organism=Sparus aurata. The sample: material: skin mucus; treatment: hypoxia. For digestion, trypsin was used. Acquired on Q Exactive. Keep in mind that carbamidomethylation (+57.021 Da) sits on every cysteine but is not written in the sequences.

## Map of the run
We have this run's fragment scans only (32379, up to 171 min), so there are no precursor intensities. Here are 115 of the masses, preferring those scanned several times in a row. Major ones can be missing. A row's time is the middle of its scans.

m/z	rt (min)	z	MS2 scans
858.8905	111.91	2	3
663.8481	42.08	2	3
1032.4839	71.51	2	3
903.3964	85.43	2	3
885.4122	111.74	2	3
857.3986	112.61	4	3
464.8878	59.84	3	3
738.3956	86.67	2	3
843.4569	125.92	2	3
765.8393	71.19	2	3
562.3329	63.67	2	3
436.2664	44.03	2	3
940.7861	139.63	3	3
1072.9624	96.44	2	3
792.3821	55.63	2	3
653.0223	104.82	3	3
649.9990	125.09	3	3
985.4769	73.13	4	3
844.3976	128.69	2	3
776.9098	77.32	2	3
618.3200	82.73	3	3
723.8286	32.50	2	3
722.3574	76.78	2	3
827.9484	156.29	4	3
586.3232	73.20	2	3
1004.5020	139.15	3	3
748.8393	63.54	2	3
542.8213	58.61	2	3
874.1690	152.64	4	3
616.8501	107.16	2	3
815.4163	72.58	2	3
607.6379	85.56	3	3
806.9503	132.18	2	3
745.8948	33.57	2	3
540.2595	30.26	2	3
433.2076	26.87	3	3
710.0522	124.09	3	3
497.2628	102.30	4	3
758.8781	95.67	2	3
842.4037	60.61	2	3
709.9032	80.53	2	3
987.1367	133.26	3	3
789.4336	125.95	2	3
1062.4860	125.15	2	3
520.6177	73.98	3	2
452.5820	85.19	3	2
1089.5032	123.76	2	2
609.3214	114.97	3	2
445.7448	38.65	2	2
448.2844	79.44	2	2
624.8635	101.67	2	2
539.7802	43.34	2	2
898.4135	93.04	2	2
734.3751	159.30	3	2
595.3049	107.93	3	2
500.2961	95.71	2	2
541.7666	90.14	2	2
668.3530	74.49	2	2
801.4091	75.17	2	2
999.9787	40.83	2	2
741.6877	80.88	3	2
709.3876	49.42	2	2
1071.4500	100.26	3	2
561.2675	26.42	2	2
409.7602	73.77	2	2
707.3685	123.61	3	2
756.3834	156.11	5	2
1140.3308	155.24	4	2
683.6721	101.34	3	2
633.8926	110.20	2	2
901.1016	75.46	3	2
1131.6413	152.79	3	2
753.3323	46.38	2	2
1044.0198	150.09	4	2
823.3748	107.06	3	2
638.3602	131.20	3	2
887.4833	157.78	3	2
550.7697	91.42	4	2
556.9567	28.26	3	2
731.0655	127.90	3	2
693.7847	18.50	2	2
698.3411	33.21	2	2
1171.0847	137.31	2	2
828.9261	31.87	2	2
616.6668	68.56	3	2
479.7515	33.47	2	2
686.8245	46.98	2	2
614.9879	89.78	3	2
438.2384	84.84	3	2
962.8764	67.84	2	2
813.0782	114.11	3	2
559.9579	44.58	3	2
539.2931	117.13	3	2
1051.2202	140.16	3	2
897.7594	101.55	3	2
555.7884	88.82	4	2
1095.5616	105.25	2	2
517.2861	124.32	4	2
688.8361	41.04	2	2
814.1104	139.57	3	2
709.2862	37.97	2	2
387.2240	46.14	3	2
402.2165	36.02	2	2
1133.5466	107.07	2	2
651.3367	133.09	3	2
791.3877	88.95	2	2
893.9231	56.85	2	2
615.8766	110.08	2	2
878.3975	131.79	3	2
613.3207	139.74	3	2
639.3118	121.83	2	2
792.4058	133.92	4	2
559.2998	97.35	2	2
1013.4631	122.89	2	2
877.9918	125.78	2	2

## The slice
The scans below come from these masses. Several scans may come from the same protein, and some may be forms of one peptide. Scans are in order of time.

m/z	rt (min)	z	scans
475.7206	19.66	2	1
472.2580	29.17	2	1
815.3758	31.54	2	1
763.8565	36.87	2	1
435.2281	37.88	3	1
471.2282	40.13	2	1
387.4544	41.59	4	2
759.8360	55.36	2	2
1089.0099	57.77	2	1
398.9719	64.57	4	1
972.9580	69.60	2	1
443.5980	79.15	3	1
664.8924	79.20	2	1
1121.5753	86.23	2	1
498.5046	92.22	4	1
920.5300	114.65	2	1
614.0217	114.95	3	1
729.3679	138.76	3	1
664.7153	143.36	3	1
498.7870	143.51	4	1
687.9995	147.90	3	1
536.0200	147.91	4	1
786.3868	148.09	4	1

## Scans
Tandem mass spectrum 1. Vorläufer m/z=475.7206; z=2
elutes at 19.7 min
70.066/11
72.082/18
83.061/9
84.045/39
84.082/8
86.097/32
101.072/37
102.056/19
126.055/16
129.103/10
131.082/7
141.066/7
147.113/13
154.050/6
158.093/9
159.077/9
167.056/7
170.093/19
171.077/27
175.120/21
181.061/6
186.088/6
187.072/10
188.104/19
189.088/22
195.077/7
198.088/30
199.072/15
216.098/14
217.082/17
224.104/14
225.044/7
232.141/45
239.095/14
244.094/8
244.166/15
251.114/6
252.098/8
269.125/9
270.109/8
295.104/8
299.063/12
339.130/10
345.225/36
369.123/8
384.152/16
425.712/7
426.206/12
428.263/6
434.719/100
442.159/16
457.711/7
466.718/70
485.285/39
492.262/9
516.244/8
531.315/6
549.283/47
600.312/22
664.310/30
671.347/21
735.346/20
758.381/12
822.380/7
Explained peaks:
175.120 y(1) +R
232.141 y(2) +G
345.225 y(3) +L
492.262 y(4) +M[Oxidation]
549.283 y(5) +G
664.310 y(6) +D
735.346 y(7) +A
822.380 y(8) +S
216.098 b(2) +QS
158.093 y(1)-NH3
428.263 y(4)-CH4SO
485.285 y(5)-CH4SO
600.312 y(6)-CH4SO
671.347 y(7)-CH4SO
758.381 y(8)-CH4SO
198.088 b(2)-H2O
199.072 b(2)-NH3
269.125 b(3)-H2O
270.109 b(3)-NH3
384.152 b(4)-H2O
442.159 b(5)-NH3
101.072 a(1)
188.104 a(2)
466.718 parent-H2O^2
131.082 internal SA-CO
141.066 internal SA-H2O
159.077 internal SA
187.072 internal AD
244.094 internal ADG
84.045 immonium Q-NH3
86.097 immonium L/I
Hits: {"QSADGM[Oxidation]LGR": "secure, 99%"}
Source protein: Grass carp reovirus (GCRV)-induced gene 2i (A0A671XFE0)

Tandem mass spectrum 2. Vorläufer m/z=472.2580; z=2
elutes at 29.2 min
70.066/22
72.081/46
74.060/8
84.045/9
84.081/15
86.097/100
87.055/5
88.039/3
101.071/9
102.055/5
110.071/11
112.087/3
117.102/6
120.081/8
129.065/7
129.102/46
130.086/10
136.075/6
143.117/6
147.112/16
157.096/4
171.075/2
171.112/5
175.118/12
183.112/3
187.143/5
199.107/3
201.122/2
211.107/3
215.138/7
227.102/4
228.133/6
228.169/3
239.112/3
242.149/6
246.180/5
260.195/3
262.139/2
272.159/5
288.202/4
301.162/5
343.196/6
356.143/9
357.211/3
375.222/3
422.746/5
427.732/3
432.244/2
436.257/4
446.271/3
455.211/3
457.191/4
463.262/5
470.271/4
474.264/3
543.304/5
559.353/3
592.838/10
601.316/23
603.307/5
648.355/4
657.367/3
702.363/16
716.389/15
Explained peaks:
147.112 y(1) +K
246.180 y(2) +V
375.222 y(3) +E
601.316 y(5) +PE
301.162 y(5)^2
702.363 y(6) +T
129.065 b(2) +AG
242.149 b(3) +I
343.196 b(4) +T
129.102 y(1)-H2O
130.086 y(1)-NH3
228.169 y(2)-H2O
357.211 y(3)-H2O
427.732 y(8)-H2O^2
101.071 a(2)
143.117 internal GI-CO
171.112 internal GI
187.143 internal IT-CO
199.107 internal TP
215.138 internal IT
227.102 internal PE
272.159 internal GIT
356.143 internal PEE
455.211 internal PEEV
457.191 internal TPEE
70.066 immonium P
72.081 immonium V
74.060 immonium T
84.045 immonium E-H2O
84.081 immonium K-NH3
86.097 immonium L/I
102.055 immonium E
Hits: {"AGITPEEVK": "secure, 99%"}
Source protein: acetyl-CoA C-acetyltransferase (ACAT1, A0A671W2S9)

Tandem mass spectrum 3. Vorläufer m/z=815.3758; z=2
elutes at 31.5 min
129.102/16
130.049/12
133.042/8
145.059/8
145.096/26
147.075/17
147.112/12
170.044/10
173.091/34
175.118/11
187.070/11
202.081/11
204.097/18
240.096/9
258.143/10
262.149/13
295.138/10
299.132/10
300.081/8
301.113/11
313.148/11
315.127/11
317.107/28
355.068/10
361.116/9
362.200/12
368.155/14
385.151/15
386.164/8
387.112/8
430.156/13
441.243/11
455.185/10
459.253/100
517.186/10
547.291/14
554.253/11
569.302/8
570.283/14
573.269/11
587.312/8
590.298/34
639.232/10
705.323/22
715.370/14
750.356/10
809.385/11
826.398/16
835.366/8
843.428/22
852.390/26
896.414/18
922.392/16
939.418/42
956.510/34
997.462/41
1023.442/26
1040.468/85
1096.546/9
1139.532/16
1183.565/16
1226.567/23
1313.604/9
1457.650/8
Explained peaks:
175.118 y(1) +R
262.149 y(2) +S
590.298 y(5) +GNR[Deamidated]
705.323 y(6) +D
852.390 y(7) +F
939.418 y(8) +S
1040.468 y(9) +T
1139.532 y(10) +V
1226.567 y(11) +S
1313.604 y(12) +S
1457.650 y(14) +SG
173.091 b(2) +TA
573.269 y(5)-NH3
835.366 y(7)-NH3
922.392 y(8)-NH3
1023.442 y(9)-NH3
299.132 b(4)-H2O
386.164 b(5)-H2O
145.096 a(2)
Hits: {"TASGSSVTSFDGNR[Deamidated]SR": "secure, 99%"}
Source protein: N-myc downstream regulated 1a (NDRG1, A0A671YEM3)

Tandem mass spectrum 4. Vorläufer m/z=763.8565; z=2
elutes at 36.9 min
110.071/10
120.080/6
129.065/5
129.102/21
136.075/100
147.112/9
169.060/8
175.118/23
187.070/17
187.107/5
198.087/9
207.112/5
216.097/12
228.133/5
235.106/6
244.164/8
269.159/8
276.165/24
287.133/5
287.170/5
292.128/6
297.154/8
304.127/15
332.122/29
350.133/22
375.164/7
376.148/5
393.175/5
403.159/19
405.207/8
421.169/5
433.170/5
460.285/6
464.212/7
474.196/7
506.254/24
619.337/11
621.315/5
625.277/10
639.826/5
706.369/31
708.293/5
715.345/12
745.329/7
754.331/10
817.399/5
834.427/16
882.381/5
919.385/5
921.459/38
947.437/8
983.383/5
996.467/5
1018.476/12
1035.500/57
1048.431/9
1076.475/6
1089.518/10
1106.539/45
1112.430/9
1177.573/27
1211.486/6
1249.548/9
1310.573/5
Explained peaks:
175.118 y(1) +R
276.165 y(2) +T
405.207 y(3) +E
506.254 y(4) +T
619.337 y(5) +L
706.369 y(6) +S
834.427 y(7) +Q
921.459 y(8) +S
1035.500 y(9) +N
1106.539 y(10) +A
1177.573 y(11) +A
187.070 b(2) +EG
350.133 b(3) +Y
421.169 b(4) +A
817.399 y(7)-NH3
1018.476 y(9)-NH3
1089.518 y(10)-NH3
169.060 b(2)-H2O
332.122 b(3)-H2O
403.159 b(4)-H2O
474.196 b(5)-H2O
393.175 a(4)
198.087 internal SQ-H2O
207.112 internal YA-CO
216.097 internal SQ
235.106 internal YA
292.128 internal GYA
136.075 immonium Y
Hits: {"EGYAANSQSLTETR": "secure, 99%"}
Source protein: Replication protein A subunit (RPA1, A0A671U3L2)

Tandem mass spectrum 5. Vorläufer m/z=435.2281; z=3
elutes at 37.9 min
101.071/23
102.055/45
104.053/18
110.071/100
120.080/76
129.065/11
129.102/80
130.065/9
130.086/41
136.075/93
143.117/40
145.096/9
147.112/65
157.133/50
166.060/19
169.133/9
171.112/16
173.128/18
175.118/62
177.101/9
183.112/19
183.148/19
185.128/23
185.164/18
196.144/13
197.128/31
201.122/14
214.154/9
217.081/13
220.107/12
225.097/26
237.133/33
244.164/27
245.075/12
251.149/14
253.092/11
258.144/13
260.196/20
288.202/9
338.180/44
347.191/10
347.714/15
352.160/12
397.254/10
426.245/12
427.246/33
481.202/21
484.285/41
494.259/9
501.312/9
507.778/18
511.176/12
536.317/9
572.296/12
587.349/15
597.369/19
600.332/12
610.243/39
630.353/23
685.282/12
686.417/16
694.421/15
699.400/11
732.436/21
Explained peaks:
147.112 y(1) +K
260.196 y(2) +L
397.254 y(3) +H
484.285 y(4) +S
597.369 y(5) +L
694.421 y(6) +P
347.714 y(6)^2
237.133 b(2) +VH
352.160 b(3) +D
481.202 b(4) +E
610.243 b(5) +E
129.102 y(1)-H2O
130.086 y(1)-NH3
338.180 internal LSH
511.176 internal HDEE
102.055 immonium E
110.071 immonium H
Hits: {"VHDEEPLSHLK": "secure, 99%"}
Source protein: Calumenin a (CALU, A0A671UDV4)

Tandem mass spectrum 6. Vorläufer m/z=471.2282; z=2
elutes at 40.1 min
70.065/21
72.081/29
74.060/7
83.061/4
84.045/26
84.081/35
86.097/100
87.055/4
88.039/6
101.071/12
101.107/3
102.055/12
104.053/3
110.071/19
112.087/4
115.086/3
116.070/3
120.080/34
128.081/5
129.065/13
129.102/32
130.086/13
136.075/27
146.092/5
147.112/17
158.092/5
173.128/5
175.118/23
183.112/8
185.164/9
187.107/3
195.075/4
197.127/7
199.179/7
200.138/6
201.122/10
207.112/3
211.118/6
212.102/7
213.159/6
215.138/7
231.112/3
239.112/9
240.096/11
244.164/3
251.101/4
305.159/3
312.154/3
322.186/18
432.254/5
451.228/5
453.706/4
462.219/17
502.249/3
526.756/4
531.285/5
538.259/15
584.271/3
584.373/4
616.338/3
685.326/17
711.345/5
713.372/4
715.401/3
Explained peaks:
175.118 y(1) +R
322.186 y(2) +F
451.228 y(3) +E
538.259 y(4) +S
685.326 y(5) +F
158.092 y(1)-NH3
305.159 y(2)-NH3
239.112 b(2)-H2O
240.096 b(2)-NH3
101.071 a(1)
462.219 parent-H2O^2
84.045 immonium E-H2O
102.055 immonium E
112.087 immonium R-NH3
120.080 immonium F
Hits: {"QQFSEFR": "secure, 99%"}
Source protein: Calumenin a (CALU, A0A671UDV4)

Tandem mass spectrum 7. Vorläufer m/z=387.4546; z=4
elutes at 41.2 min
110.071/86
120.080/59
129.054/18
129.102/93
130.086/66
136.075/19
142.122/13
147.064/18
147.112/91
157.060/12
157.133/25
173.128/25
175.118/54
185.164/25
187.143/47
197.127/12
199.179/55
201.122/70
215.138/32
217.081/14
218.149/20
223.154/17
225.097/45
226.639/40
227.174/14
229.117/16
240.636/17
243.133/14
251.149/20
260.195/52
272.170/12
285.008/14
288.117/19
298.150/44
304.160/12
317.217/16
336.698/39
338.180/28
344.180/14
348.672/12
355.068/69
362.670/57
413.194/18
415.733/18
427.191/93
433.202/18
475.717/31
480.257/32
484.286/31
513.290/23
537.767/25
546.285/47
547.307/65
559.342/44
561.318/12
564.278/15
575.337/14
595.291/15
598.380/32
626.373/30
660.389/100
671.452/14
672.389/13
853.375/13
Against scan 5, the neutral mass is about 243.13 Da heavier. Shared peaks include that scan's y(1), y(2) and y(4). Moved by the same mass: that scan's b(3) to 595.291 (b(5) here), b(5) to 853.375 (b(7) here).
Explained peaks:
147.112 y(1) +K
260.195 y(2) +L
484.286 y(4) +SH
240.636 b(4)^2
595.291 b(5) +D
298.150 b(5)^2
362.670 b(6)^2 +E
853.375 b(7) +E
427.191 b(7)^2
475.717 b(8)^2 +P
129.102 y(1)-H2O
130.086 y(1)-NH3
338.180 internal LSH
110.071 immonium H
Hits: {"SRVHDEEPLSHLK": "secure, 99%"}
Source protein: Calumenin a (CALU, A0A671UDV4)

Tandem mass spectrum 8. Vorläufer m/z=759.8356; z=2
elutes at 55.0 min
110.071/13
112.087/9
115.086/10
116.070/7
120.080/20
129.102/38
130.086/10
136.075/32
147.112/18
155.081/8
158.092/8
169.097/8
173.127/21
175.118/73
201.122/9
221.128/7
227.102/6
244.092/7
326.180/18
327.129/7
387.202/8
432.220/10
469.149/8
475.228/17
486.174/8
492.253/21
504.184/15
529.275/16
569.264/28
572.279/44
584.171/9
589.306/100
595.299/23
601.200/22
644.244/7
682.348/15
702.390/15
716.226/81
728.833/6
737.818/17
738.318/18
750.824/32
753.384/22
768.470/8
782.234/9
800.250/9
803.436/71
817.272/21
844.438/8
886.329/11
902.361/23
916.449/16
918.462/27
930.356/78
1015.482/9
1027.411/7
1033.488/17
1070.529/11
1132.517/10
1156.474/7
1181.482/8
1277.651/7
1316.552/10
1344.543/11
Explained peaks:
175.118 y(1) +R
569.264 y(5)
682.348 y(6) +I
753.384 y(7) +A
916.449 y(8) +Y
1132.517 y(10) +DT
1344.543 b(12)
158.092 y(1)-NH3
1316.552 a(12)
750.824 parent-H2O^2
112.087 immonium R-NH3
136.075 immonium Y
Hits: {"EEQDTYAIGSYSR": "secure, 99%"}
Source protein: acetyl-CoA C-acetyltransferase (ACAT1, A0A671W2S9)

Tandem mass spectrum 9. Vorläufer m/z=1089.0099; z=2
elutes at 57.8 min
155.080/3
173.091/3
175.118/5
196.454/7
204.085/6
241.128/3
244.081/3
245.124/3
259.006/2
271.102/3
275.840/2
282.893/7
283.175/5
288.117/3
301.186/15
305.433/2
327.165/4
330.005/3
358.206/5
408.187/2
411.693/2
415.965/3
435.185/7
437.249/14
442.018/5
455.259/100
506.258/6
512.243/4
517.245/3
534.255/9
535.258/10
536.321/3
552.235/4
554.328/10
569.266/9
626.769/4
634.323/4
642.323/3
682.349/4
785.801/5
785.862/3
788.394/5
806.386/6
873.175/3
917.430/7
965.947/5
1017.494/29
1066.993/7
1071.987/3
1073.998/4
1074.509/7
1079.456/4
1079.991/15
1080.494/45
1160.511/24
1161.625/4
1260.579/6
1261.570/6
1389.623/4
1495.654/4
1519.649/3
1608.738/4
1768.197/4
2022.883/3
Against scan 8, the neutral mass is about 658.35 Da heavier. Shared peaks include scan 8's y(1), y(5) and y(6).
Explained peaks:
175.118 y(1) +R
512.243 y(4) +SYS
569.266 y(5) +G
682.349 y(6) +I
1017.494 y(9) +TYA
1260.579 y(11) +QD
1389.623 y(12) +E
917.430 b(8)
1160.511 b(10) +QD
1261.570 b(11) +T
1495.654 b(13) +YA
1608.738 b(14) +I
245.124 y(2)-NH3
408.187 y(3)-NH3
552.235 y(5)-NH3
271.102 b(3)-H2O
642.323 b(6)-NH3
1079.991 parent-H2O^2
1080.494 parent-NH3^2
Hits: {"NSSITREEQDTYAIGSYSR": "probable, 90%"}
Source protein: acetyl-CoA C-acetyltransferase (ACAT1, A0A671W2S9)

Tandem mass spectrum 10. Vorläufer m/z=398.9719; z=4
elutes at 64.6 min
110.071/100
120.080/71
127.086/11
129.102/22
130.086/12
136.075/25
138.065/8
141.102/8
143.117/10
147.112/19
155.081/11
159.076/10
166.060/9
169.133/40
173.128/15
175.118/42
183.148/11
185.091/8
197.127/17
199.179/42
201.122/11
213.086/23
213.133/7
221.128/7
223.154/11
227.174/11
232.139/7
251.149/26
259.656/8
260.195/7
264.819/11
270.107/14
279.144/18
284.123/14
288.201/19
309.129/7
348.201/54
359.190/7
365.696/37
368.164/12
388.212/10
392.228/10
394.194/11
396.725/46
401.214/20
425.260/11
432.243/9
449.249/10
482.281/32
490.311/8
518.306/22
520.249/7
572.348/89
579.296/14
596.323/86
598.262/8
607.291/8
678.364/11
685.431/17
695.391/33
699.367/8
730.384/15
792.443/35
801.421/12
Explained peaks:
175.118 y(1) +R
288.201 y(2) +I
425.260 y(3) +H
213.133 y(3)^2
482.281 y(4) +G
596.323 y(5) +N
695.391 y(6) +V
792.443 y(7) +P
396.725 y(7)^2
264.819 y(7)^3
432.243 y(8)^2 +A
359.190 y(10)^3 +PD
348.201 b(3) +PIH
518.306 b(5) +LG
259.656 b(5)^2
730.384 b(7) +PD
365.696 b(7)^2
801.421 b(8) +A
401.214 b(8)^2
579.296 y(5)-NH3
678.364 y(6)-NH3
388.212 y(7)-NH3^2
183.148 a(2)
490.311 a(5)
127.086 internal GP-CO
155.081 internal GP
169.133 internal PV-CO
185.091 internal PD-CO
197.127 internal PV
213.086 internal PD
223.154 internal IH-CO
251.149 internal IH
270.107 internal GPD
284.123 internal PDA
309.129 internal NGH
110.071 immonium H
Hits: {"PIHLGPDAPVNGHIR": "secure, 99%"}
Source protein: Coatomer subunit beta (COPB1, A0A671UWT9)

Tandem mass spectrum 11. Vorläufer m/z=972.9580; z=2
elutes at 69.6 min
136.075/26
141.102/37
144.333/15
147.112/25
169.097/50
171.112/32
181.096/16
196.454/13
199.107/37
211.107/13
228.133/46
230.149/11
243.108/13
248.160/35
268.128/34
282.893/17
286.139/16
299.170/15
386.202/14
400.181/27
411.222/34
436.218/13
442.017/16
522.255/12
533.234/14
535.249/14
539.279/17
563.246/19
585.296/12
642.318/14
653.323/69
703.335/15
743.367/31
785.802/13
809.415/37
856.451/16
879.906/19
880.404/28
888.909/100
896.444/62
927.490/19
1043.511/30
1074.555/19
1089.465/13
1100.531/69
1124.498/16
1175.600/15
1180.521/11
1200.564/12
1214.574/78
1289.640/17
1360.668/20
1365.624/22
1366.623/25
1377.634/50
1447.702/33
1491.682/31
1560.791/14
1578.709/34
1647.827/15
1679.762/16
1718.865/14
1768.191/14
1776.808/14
Explained peaks:
147.112 y(1) +K
248.160 y(2) +T
411.222 y(3) +Y
539.279 y(4) +Q
653.323 y(5) +N
809.415 y(7) +GV
896.444 y(8) +S
1043.511 y(9) +F
522.255 y(9)^2
1100.531 y(10) +G
1214.574 y(11) +N
1377.634 y(12) +Y
1491.682 y(13) +N
1578.709 y(14) +S
1679.762 y(15) +T
1776.808 y(16) +P
888.909 y(16)^2
169.097 b(2) +PA
230.149 y(2)-H2O
879.906 y(16)-H2O^2
880.404 y(16)-NH3^2
436.218 b(5)-H2O
141.102 a(2)
171.112 internal PT-CO
181.096 internal PT-H2O
199.107 internal PT
243.108 internal NQ
268.128 internal PTS-H2O
286.139 internal PTS
400.181 internal PTSN
563.246 internal PTSNY
136.075 immonium Y
Hits: {"PAPTSNYNGFSGVNQYTK": "probable, 90%"}
Source protein: Zinc finger protein 185 with LIM domain (znf185, A0A671VRK1)
Probable second peptide in the scan: VQASLSANTFAITGHAETK (2+, m/z 973.50): b(2) 228.133, b(3) 299.170, b(4) 386.202, y(5) 585.296, y(6) 642.318, y(7) 743.367, y(8) 856.451, y(9) 927.490, y(10) 1074.555, y(11) 1175.600, y(12) 1289.640, y(14) 1447.702, y(15) 1560.791, y(16) 1647.827, y(17) 1718.865

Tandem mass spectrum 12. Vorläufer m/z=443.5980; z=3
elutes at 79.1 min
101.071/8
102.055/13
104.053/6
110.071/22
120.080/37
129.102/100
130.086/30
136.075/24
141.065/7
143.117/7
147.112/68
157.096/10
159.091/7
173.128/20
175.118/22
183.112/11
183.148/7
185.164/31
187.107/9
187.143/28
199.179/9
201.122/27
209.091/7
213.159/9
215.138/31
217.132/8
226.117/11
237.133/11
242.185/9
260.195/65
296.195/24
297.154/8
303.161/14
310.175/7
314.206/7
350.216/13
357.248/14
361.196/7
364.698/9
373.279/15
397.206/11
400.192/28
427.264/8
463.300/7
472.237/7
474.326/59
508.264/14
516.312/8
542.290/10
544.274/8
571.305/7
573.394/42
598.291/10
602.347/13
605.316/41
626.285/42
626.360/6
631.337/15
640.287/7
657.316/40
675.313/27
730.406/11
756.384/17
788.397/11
Explained peaks:
147.112 y(1) +K
260.195 y(2) +I
373.279 y(3) +I
187.143 y(3)^2
474.326 y(4) +T
573.394 y(5) +V
427.264 b(4)
542.290 b(5) +D
657.316 b(6) +D
756.384 b(7) +V
129.102 y(1)-H2O
130.086 y(1)-NH3
242.185 y(2)-H2O
297.154 b(3)-NH3
640.287 b(6)-NH3
296.195 internal VTI-H2O
314.206 internal VTI
472.237 internal KLDD
Hits: {"ANKLDDVVTIIK": "secure, 99%"}
Source protein: type I protein arginine methyltransferase (PRMT1, A0A671YIK0)

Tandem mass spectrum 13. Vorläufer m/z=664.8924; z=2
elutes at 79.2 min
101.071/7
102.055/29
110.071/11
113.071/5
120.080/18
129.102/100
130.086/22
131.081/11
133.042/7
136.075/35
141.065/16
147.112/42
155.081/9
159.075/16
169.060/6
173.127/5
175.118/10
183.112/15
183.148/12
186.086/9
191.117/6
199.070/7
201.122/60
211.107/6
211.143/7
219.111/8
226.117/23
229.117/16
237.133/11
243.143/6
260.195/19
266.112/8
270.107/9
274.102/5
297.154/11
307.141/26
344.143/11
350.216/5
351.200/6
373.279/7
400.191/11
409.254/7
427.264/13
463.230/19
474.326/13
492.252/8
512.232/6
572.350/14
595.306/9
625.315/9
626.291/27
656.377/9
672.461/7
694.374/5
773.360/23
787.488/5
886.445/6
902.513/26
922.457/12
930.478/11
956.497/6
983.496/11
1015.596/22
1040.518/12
The same neutral mass as scan 12, in a different charge state and at about the same time. Recurring here: that scan's b(4), y(1), y(2), y(3) and y(4).
Explained peaks:
147.112 y(1) +K
260.195 y(2) +I
373.279 y(3) +I
474.326 y(4) +T
672.461 y(6) +VV
787.488 y(7) +D
902.513 y(8) +D
1015.596 y(9) +L
572.350 y(10)^2 +K
186.086 b(2) +AN
427.264 b(4) +KL
956.497 b(9)
129.102 y(1)-H2O
130.086 y(1)-NH3
169.060 b(2)-NH3
297.154 b(3)-NH3
409.254 b(4)-H2O
656.377 parent-NH3^2
344.143 internal LDD
Hits: {"ANKLDDVVTIIK": "secure, 99%"}
Source protein: type I protein arginine methyltransferase (PRMT1, A0A671YIK0)
Probable second peptide in the scan: ASEGPLFYGVCK (2+, m/z 664.32): b(2) 159.075, y(2) 307.141, y(4) 463.230, y(5) 626.291, y(6) 773.360, y(7) 886.445, y(8) 983.496, y(9) 1040.518

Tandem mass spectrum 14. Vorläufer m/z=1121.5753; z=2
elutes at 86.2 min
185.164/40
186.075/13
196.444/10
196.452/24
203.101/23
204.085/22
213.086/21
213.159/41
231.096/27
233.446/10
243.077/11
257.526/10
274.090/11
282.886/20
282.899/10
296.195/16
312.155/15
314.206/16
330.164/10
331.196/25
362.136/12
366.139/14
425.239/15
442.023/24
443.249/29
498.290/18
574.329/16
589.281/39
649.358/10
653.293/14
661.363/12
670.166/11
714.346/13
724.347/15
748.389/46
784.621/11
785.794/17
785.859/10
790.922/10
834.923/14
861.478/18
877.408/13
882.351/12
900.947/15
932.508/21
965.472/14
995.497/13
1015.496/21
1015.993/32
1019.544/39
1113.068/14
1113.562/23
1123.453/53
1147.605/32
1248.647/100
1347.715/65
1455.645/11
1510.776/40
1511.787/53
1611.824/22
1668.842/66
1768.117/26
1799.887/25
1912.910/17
Explained peaks:
331.196 y(3) +PSK
574.329 y(5) +SR
661.363 y(6) +S
748.389 y(7) +S
861.478 y(8) +L
932.508 y(9) +A
1019.544 y(10) +S
1147.605 y(11) +Q
1248.647 y(12) +T
1347.715 y(13) +V
1510.776 y(14) +Y
1611.824 y(15) +T
1668.842 y(16) +G
834.923 y(16)^2
1799.887 y(17) +M
1015.496 y(19)^2 +TE
213.159 b(2) +LV
314.206 b(3) +T
443.249 b(4) +E
296.195 b(3)-H2O
425.239 b(4)-H2O
714.346 b(7)-H2O
877.408 b(8)-H2O
185.164 a(2)
1113.068 parent-NH3^2
203.101 internal TE-CO
213.086 internal TE-H2O
231.096 internal TE
312.155 internal VTE-H2O
330.164 internal VTE
362.136 internal TEM
1015.993 y(19)^2 13C
1113.562 parent-NH3^2 13C
1511.787 y(14) 13C
Hits: {"LVTEMGTYVTQSALSSSRPSK": "secure, 99%"}
Source protein: Coatomer subunit beta (COPB1, A0A671UWT9)

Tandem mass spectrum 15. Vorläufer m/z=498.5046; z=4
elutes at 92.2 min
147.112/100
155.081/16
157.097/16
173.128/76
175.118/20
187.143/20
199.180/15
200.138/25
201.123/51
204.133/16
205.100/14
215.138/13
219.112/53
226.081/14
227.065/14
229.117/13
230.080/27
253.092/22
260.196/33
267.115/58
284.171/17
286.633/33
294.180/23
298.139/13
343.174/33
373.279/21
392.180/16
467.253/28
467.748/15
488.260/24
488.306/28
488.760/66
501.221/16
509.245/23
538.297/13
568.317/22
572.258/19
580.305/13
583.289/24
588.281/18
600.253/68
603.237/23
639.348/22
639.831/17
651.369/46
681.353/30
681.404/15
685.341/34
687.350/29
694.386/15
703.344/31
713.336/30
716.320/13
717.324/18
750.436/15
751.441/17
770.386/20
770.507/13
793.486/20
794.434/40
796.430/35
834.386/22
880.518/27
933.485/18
Explained peaks:
147.112 y(1) +K
284.171 y(2) +H
568.317 y(5) +GLN
681.404 y(6) +I
796.430 y(7) +D
933.485 y(8) +H
583.289 y(10)^2 +TM
639.831 y(11)^2 +L
343.174 b(3) +ADR
600.253 b(5) +PC
713.336 b(6) +I
572.258 a(5)
685.341 a(6)
Hits: {"ADRPCILTMHDIGLNHK": "secure, 99%"}
Source protein: N-myc downstream regulated 1a (NDRG1, A0A671YEM3)
Probable second peptide in the scan: QDVYDLLK (2+, m/z 497.27): y(2) 260.196, y(3) 373.279, y(4) 488.306, y(5) 651.369, y(6) 750.436

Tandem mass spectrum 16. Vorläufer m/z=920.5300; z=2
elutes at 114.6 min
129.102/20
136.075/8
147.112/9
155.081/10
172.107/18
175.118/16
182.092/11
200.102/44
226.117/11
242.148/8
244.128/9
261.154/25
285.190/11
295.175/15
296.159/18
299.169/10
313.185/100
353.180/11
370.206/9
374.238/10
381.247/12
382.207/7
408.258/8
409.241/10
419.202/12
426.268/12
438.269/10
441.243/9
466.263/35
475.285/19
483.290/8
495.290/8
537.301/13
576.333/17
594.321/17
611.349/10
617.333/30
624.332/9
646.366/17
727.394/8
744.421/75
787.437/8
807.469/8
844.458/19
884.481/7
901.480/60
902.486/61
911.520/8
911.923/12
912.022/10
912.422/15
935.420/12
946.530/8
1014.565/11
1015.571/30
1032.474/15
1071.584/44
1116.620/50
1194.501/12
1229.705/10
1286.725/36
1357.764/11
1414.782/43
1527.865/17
Explained peaks:
147.112 y(1) +K
261.154 y(2) +N
374.238 y(3) +I
475.285 y(4) +T
576.333 y(5) +T
744.421 y(7) +PA
902.486 y(9) +GT
1015.571 y(10) +L
1116.620 y(11) +T
1229.705 y(12) +L
1286.725 y(13) +G
1357.764 y(14) +A
1414.782 y(15) +G
1527.865 y(16) +L
200.102 b(2) +QA
313.185 b(3) +L
426.268 b(4) +L
483.290 b(5) +G
611.349 b(7) +AG
129.102 y(1)-H2O
244.128 y(2)-NH3
727.394 y(7)-NH3
884.481 y(9)-H2O
182.092 b(2)-H2O
295.175 b(3)-H2O
296.159 b(3)-NH3
408.258 b(4)-H2O
409.241 b(4)-NH3
466.263 b(5)-NH3
537.301 b(6)-NH3
594.321 b(7)-NH3
807.469 b(9)-H2O
172.107 a(2)
285.190 a(3)
911.520 parent-H2O^2
242.148 internal LGA
299.169 internal LGAG
912.022 parent-H2O^2 13C
Hits: {"QALLGAGLTLGTPATTINK": "secure, 99%"}
Source protein: acetyl-CoA C-acetyltransferase (ACAT1, A0A671W2S9)

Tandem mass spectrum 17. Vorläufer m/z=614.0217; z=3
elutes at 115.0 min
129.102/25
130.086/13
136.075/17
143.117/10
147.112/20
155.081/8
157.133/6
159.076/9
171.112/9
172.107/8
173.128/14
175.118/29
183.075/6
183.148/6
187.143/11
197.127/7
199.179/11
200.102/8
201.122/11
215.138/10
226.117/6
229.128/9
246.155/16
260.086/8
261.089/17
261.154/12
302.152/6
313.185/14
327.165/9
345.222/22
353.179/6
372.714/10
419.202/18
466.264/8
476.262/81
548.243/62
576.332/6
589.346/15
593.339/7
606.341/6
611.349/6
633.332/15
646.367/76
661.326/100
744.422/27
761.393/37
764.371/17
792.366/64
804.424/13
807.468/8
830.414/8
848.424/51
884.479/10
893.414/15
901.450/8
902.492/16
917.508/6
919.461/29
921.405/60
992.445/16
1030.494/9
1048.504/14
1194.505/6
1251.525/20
The same neutral mass as scan 16, in a different charge state and at about the same time. Recurring here: that scan's b(2), b(3), b(7), y(1), y(2), y(5), y(7) and y(9).
Explained peaks:
147.112 y(1) +K
261.154 y(2) +N
576.332 y(5) +TTI
744.422 y(7) +PA
372.714 y(7)^2
902.492 y(9) +GT
200.102 b(2) +QA
313.185 b(3) +L
611.349 b(7)
129.102 y(1)-H2O
130.086 y(1)-NH3
884.479 y(9)-H2O
183.075 b(2)-NH3
466.264 b(5)-NH3
593.339 b(7)-H2O
807.468 b(9)-H2O
172.107 a(2)
Hits: {"QALLGAGLTLGTPATTINK": "probable, 90%"}
Source protein: acetyl-CoA C-acetyltransferase (ACAT1, A0A671W2S9)
Probable second peptide in the scan: RFDEIMEASDGIMVAR (3+, m/z 613.96): y(1) 175.118, y(2) 246.155, y(3) 345.222, b(3) 419.202, y(4) 476.262, b(4) 548.243, y(5) 589.346, y(6) 646.367, b(5) 661.326, y(7) 761.393, b(6) 792.366, y(8) 848.424, y(9) 919.461, b(7) 921.405, b(8) 992.445, y(10) 1048.504, b(10) 1194.505, b(11) 1251.525

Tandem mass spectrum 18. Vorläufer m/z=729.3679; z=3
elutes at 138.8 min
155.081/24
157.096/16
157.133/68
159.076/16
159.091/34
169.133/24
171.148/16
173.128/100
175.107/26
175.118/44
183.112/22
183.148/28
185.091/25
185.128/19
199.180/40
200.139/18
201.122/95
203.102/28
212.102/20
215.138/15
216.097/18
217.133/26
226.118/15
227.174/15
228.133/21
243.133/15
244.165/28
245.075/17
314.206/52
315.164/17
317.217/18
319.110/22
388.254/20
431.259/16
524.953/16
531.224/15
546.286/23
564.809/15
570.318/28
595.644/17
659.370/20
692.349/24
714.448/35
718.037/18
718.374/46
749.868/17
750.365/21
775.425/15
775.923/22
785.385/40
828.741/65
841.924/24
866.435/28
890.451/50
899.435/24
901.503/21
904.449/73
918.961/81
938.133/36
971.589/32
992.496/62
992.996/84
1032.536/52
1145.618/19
Explained peaks:
175.118 y(1) +R
570.318 y(9)^2
692.349 y(11)^2 +ED
749.868 y(12)^2 +D
785.385 y(13)^2 +A
841.924 y(14)^2 +L
890.451 y(15)^2 +P
918.961 y(16)^2 +G
992.496 y(17)^2 +F
203.102 b(2) +TT
185.091 b(2)-H2O
175.107 a(2)
750.365 y(12)^2 13C
992.996 y(17)^2 13C
Hits: {"TTFGPLADEDRIFTNLYGR": "secure, 99%"}
Source protein: NADH dehydrogenase [ubiquinone] flavoprotein 1, mitochondrial (NDUFV1, A0A0F6MX03)

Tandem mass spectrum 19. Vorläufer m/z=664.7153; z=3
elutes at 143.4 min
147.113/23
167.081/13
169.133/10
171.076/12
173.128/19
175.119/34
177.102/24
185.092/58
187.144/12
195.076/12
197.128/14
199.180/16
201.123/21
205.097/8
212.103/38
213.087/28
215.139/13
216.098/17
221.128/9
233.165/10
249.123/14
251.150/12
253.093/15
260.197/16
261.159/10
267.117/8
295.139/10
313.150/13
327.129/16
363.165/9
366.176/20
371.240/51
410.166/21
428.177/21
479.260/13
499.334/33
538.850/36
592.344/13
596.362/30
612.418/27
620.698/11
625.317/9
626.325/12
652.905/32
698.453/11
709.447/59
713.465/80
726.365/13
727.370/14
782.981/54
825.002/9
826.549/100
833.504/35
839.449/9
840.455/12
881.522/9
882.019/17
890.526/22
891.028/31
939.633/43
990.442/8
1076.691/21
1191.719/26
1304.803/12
Explained peaks:
175.119 y(1) +R
371.240 y(3) +PV
499.334 y(4) +K
612.418 y(5) +L
713.465 y(6) +T
826.549 y(7) +L
939.633 y(8) +L
1076.691 y(9) +H
538.850 y(9)^2
1191.719 y(10) +D
596.362 y(10)^2
1304.803 y(11) +I
652.905 y(11)^2
709.447 y(12)^2 +L
782.981 y(13)^2 +F
833.504 y(14)^2 +T
890.526 y(15)^2 +N
213.087 b(2) +DP
327.129 b(3) +N
428.177 b(4) +T
881.522 y(15)-H2O^2
882.019 y(15)-NH3^2
195.076 b(2)-H2O
410.166 b(4)-H2O
185.092 a(2)
169.133 internal PV-CO
187.144 internal LT-CO
197.128 internal PV
212.103 internal PN
215.139 internal LT
216.098 internal NT
221.128 internal TF-CO
233.165 internal FL-CO
249.123 internal TF
251.150 internal HL
253.093 internal DH
261.159 internal FL
295.139 internal PNT-H2O
313.150 internal PNT
363.165 internal NTF
366.176 internal IDH
479.260 internal LIDH
891.028 y(15)^2 13C
Hits: {"DPNTFLIDHLLTLKPVR": "secure, 99%"}
Source protein: Eukaryotic translation initiation factor 3 subunit M (EIF3M, A0A671VKU3)

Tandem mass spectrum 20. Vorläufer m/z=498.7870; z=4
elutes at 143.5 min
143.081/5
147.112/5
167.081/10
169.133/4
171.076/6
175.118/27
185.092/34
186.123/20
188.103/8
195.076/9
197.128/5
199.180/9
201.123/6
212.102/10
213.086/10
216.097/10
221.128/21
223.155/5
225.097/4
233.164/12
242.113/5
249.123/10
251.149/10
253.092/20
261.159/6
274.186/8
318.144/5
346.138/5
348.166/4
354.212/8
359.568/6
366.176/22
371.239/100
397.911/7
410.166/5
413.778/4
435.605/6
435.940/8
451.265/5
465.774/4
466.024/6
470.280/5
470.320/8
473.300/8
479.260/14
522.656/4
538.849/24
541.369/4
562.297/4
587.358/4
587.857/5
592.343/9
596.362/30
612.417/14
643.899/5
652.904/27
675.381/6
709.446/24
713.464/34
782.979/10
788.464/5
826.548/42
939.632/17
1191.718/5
Same neutral mass as scan 19, in a different charge state and at about the same time. The peaks in common include that scan's y(7), y(8), y(9)^2, y(10), y(10)^2, y(11)^2, y(12)^2 and y(13)^2.
Explained peaks:
175.118 y(1) +R
274.186 y(2) +V
371.239 y(3) +P
186.123 y(3)^2
612.417 y(5) +LK
713.464 y(6) +T
826.548 y(7) +L
413.778 y(7)^2
939.632 y(8) +L
470.320 y(8)^2
538.849 y(9)^2 +H
359.568 y(9)^3
1191.718 y(10) +D
596.362 y(10)^2
397.911 y(10)^3
652.904 y(11)^2 +I
435.605 y(11)^3
709.446 y(12)^2 +L
473.300 y(12)^3
782.979 y(13)^2 +F
213.086 b(2) +DP
354.212 y(3)-NH3
587.358 y(10)-H2O^2
643.899 y(11)-H2O^2
195.076 b(2)-H2O
410.166 b(4)-H2O
185.092 a(2)
169.133 internal PV-CO
188.103 internal NT-CO
197.128 internal PV
212.102 internal PN
216.097 internal NT
221.128 internal TF-CO
223.155 internal HL-CO
225.097 internal DH-CO
233.164 internal FL-CO
249.123 internal TF
251.149 internal HL
253.092 internal DH
261.159 internal FL
366.176 internal IDH
479.260 internal LIDH
435.940 y(11)^3 13C
587.857 y(10)-H2O^2 13C
Hits: {"DPNTFLIDHLLTLKPVR": "secure, 99%"}
Source protein: Eukaryotic translation initiation factor 3 subunit M (EIF3M, A0A671VKU3)

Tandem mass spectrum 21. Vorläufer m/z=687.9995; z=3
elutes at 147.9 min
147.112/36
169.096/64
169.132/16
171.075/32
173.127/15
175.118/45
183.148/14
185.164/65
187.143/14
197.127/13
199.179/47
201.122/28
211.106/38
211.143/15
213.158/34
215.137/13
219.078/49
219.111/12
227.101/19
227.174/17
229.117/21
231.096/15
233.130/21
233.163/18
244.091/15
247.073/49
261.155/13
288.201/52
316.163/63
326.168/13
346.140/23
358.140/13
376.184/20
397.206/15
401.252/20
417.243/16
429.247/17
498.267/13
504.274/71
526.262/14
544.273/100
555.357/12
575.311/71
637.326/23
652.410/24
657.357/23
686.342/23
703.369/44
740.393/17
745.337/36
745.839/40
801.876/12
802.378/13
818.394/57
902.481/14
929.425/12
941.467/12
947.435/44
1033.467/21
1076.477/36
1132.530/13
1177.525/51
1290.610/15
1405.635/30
Explained peaks:
175.118 y(1) +R
288.201 y(2) +L
417.243 y(3) +E
504.274 y(4) +S
575.311 y(5) +A
703.369 y(6) +Q
818.394 y(7) +D
947.435 y(8) +E
1076.477 y(9) +E
1177.525 y(10) +T
1290.610 y(11) +I
1405.635 y(12) +D
229.117 b(2) +[Acetyl]-SV
326.168 b(3) +P
397.206 b(4) +A
544.273 b(5) +F
657.357 b(6) +I
686.342 y(6)-NH3
929.425 y(8)-H2O
211.106 b(2)-H2O
526.262 b(5)-H2O
201.122 a(2)
169.096 internal PA
169.132 internal VP-CO
187.143 internal IT-CO
197.127 internal VP
215.137 internal IT
219.111 internal AF
231.096 internal TE
244.091 internal DQ
316.163 internal PAF
376.184 internal FID
429.247 internal PAFI
Hits: {"[Acetyl]-SVPAFIDITEEDQASELR": "probable, 90%"}
Source protein: Eukaryotic translation initiation factor 3 subunit M (EIF3M, A0A671VKU3)

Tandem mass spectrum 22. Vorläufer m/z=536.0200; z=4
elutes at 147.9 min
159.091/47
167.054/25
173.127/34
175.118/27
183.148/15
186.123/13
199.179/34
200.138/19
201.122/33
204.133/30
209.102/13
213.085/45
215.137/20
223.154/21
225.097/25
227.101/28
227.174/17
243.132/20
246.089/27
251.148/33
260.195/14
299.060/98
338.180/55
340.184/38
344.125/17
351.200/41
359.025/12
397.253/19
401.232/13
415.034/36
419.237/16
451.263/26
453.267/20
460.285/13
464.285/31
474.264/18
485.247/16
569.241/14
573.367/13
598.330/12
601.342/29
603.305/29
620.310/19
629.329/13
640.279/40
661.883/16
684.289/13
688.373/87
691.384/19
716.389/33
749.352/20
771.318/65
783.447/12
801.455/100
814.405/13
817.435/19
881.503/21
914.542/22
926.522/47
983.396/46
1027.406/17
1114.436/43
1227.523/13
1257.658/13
Explained peaks:
204.133 y(2) +GK
351.200 y(3) +F
464.285 y(4) +L
601.342 y(5) +H
688.373 y(6) +S
801.455 y(7) +I
401.232 y(7)^2
914.542 y(8) +I
1257.658 y(11) +PDM
629.329 y(11)^2
201.122 b(2) +IS
1227.523 b(11)
186.123 y(2)-H2O
783.447 y(7)-H2O
173.127 a(2)
338.180 internal ISH
344.125 internal MPD
451.263 internal IISH
485.247 internal SHLF
159.091 immonium W
Hits: {"ISGWTHAMPDMIISHLFGK": "secure, 99%"}
Source protein: N-myc downstream regulated 1a (NDRG1, A0A671YEM3)

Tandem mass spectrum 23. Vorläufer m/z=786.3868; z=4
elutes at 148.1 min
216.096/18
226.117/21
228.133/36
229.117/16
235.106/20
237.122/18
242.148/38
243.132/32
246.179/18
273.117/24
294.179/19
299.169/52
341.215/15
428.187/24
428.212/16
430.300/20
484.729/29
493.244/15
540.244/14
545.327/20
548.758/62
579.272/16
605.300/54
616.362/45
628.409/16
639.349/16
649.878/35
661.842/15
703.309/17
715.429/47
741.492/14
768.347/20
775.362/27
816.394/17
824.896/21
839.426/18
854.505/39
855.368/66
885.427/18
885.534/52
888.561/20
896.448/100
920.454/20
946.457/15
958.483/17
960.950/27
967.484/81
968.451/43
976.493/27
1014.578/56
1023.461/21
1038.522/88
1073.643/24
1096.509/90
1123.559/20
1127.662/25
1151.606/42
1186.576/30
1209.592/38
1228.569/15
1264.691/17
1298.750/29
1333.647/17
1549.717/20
Explained peaks:
703.309 y(5)
235.106 y(5)^3
816.394 y(6) +L
1186.576 y(10)
1333.647 y(11) +F
1549.717 y(13) +TD
775.362 y(13)^2
824.896 y(14)^2 +V
960.950 y(17)^2 +GSQ
243.132 b(2) +EI
976.493 b(8)
1123.559 b(9) +F
958.483 b(8)-H2O
273.117 internal GSQ
Hits: {"EILDKYDVFVGSQVTDFGEALLRHDEF": "probable, 90%"}
Source protein: Calumenin a (CALU, A0A671UDV4)
Probable second peptide in the scan: NAIEDGSVVSGAGALEVAVADALVK (3+, m/z 785.75): y(2) 246.179, b(3) 299.169, b(4) 428.212, y(4) 430.300, y(5) 545.327, y(6) 616.362, y(7) 715.429, b(9) 885.427, y(9) 885.534, y(10) 1014.578, y(11) 1127.662, b(14) 1228.569

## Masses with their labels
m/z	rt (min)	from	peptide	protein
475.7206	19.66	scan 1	QSADGM[Oxidation]LGR	Grass carp reovirus (GCRV)-induced gene 2i (A0A671XFE0)
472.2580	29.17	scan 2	AGITPEEVK	ACAT1
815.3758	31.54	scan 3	TASGSSVTSFDGNR[Deamidated]SR	NDRG1
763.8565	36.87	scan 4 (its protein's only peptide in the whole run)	EGYAANSQSLTETR	RPA1 (rests on one peptide)
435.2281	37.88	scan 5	VHDEEPLSHLK	CALU
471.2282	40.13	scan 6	QQFSEFR	CALU
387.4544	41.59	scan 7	SRVHDEEPLSHLK	CALU
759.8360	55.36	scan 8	EEQDTYAIGSYSR	ACAT1
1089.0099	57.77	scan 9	NSSITREEQDTYAIGSYSR	ACAT1
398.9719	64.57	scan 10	PIHLGPDAPVNGHIR	COPB1
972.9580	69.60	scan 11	PAPTSNYNGFSGVNQYTK	znf185
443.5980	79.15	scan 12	ANKLDDVVTIIK	PRMT1
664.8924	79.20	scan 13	ANKLDDVVTIIK	PRMT1
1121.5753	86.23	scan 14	LVTEMGTYVTQSALSSSRPSK	COPB1
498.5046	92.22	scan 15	ADRPCILTMHDIGLNHK	NDRG1
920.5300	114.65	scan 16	QALLGAGLTLGTPATTINK	ACAT1
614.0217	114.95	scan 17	QALLGAGLTLGTPATTINK	ACAT1
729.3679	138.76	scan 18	TTFGPLADEDRIFTNLYGR	NDUFV1
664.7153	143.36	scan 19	DPNTFLIDHLLTLKPVR	EIF3M
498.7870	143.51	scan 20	DPNTFLIDHLLTLKPVR	EIF3M
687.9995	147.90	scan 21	[Acetyl]-SVPAFIDITEEDQASELR	EIF3M
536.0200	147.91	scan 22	ISGWTHAMPDMIISHLFGK	NDRG1
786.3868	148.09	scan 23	EILDKYDVFVGSQVTDFGEALLRHDEF	CALU

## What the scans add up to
- Scans 2, 8, 9, 16 and 17: 4 peptides of acetyl-CoA C-acetyltransferase (ACAT1, A0A671W2S9). These scans cover residues 72-80, 99-117 and 196-214 of its 420 residues.
- Scans 3, 15 and 22: 3 peptides of N-myc downstream regulated 1a (NDRG1, A0A671YEM3). These scans cover residues 51-67, 177-195 and 325-340 of its 397 residues.
- Scans 5, 6, 7 and 23: 4 peptides of Calumenin a (CALU, A0A671UDV4). These scans cover residues 26-38, 235-241 and 289-315 of its 315 residues.
- Scans 10 and 14: 2 peptides of Coatomer subunit beta (COPB1, A0A671UWT9). These scans cover residues 514-534 and 914-928 of its 953 residues.
- Scans 19, 20 and 21: 2 peptides of Eukaryotic translation initiation factor 3 subunit M (EIF3M, A0A671VKU3). These scans cover residues 2-19 and 214-230 of its 375 residues.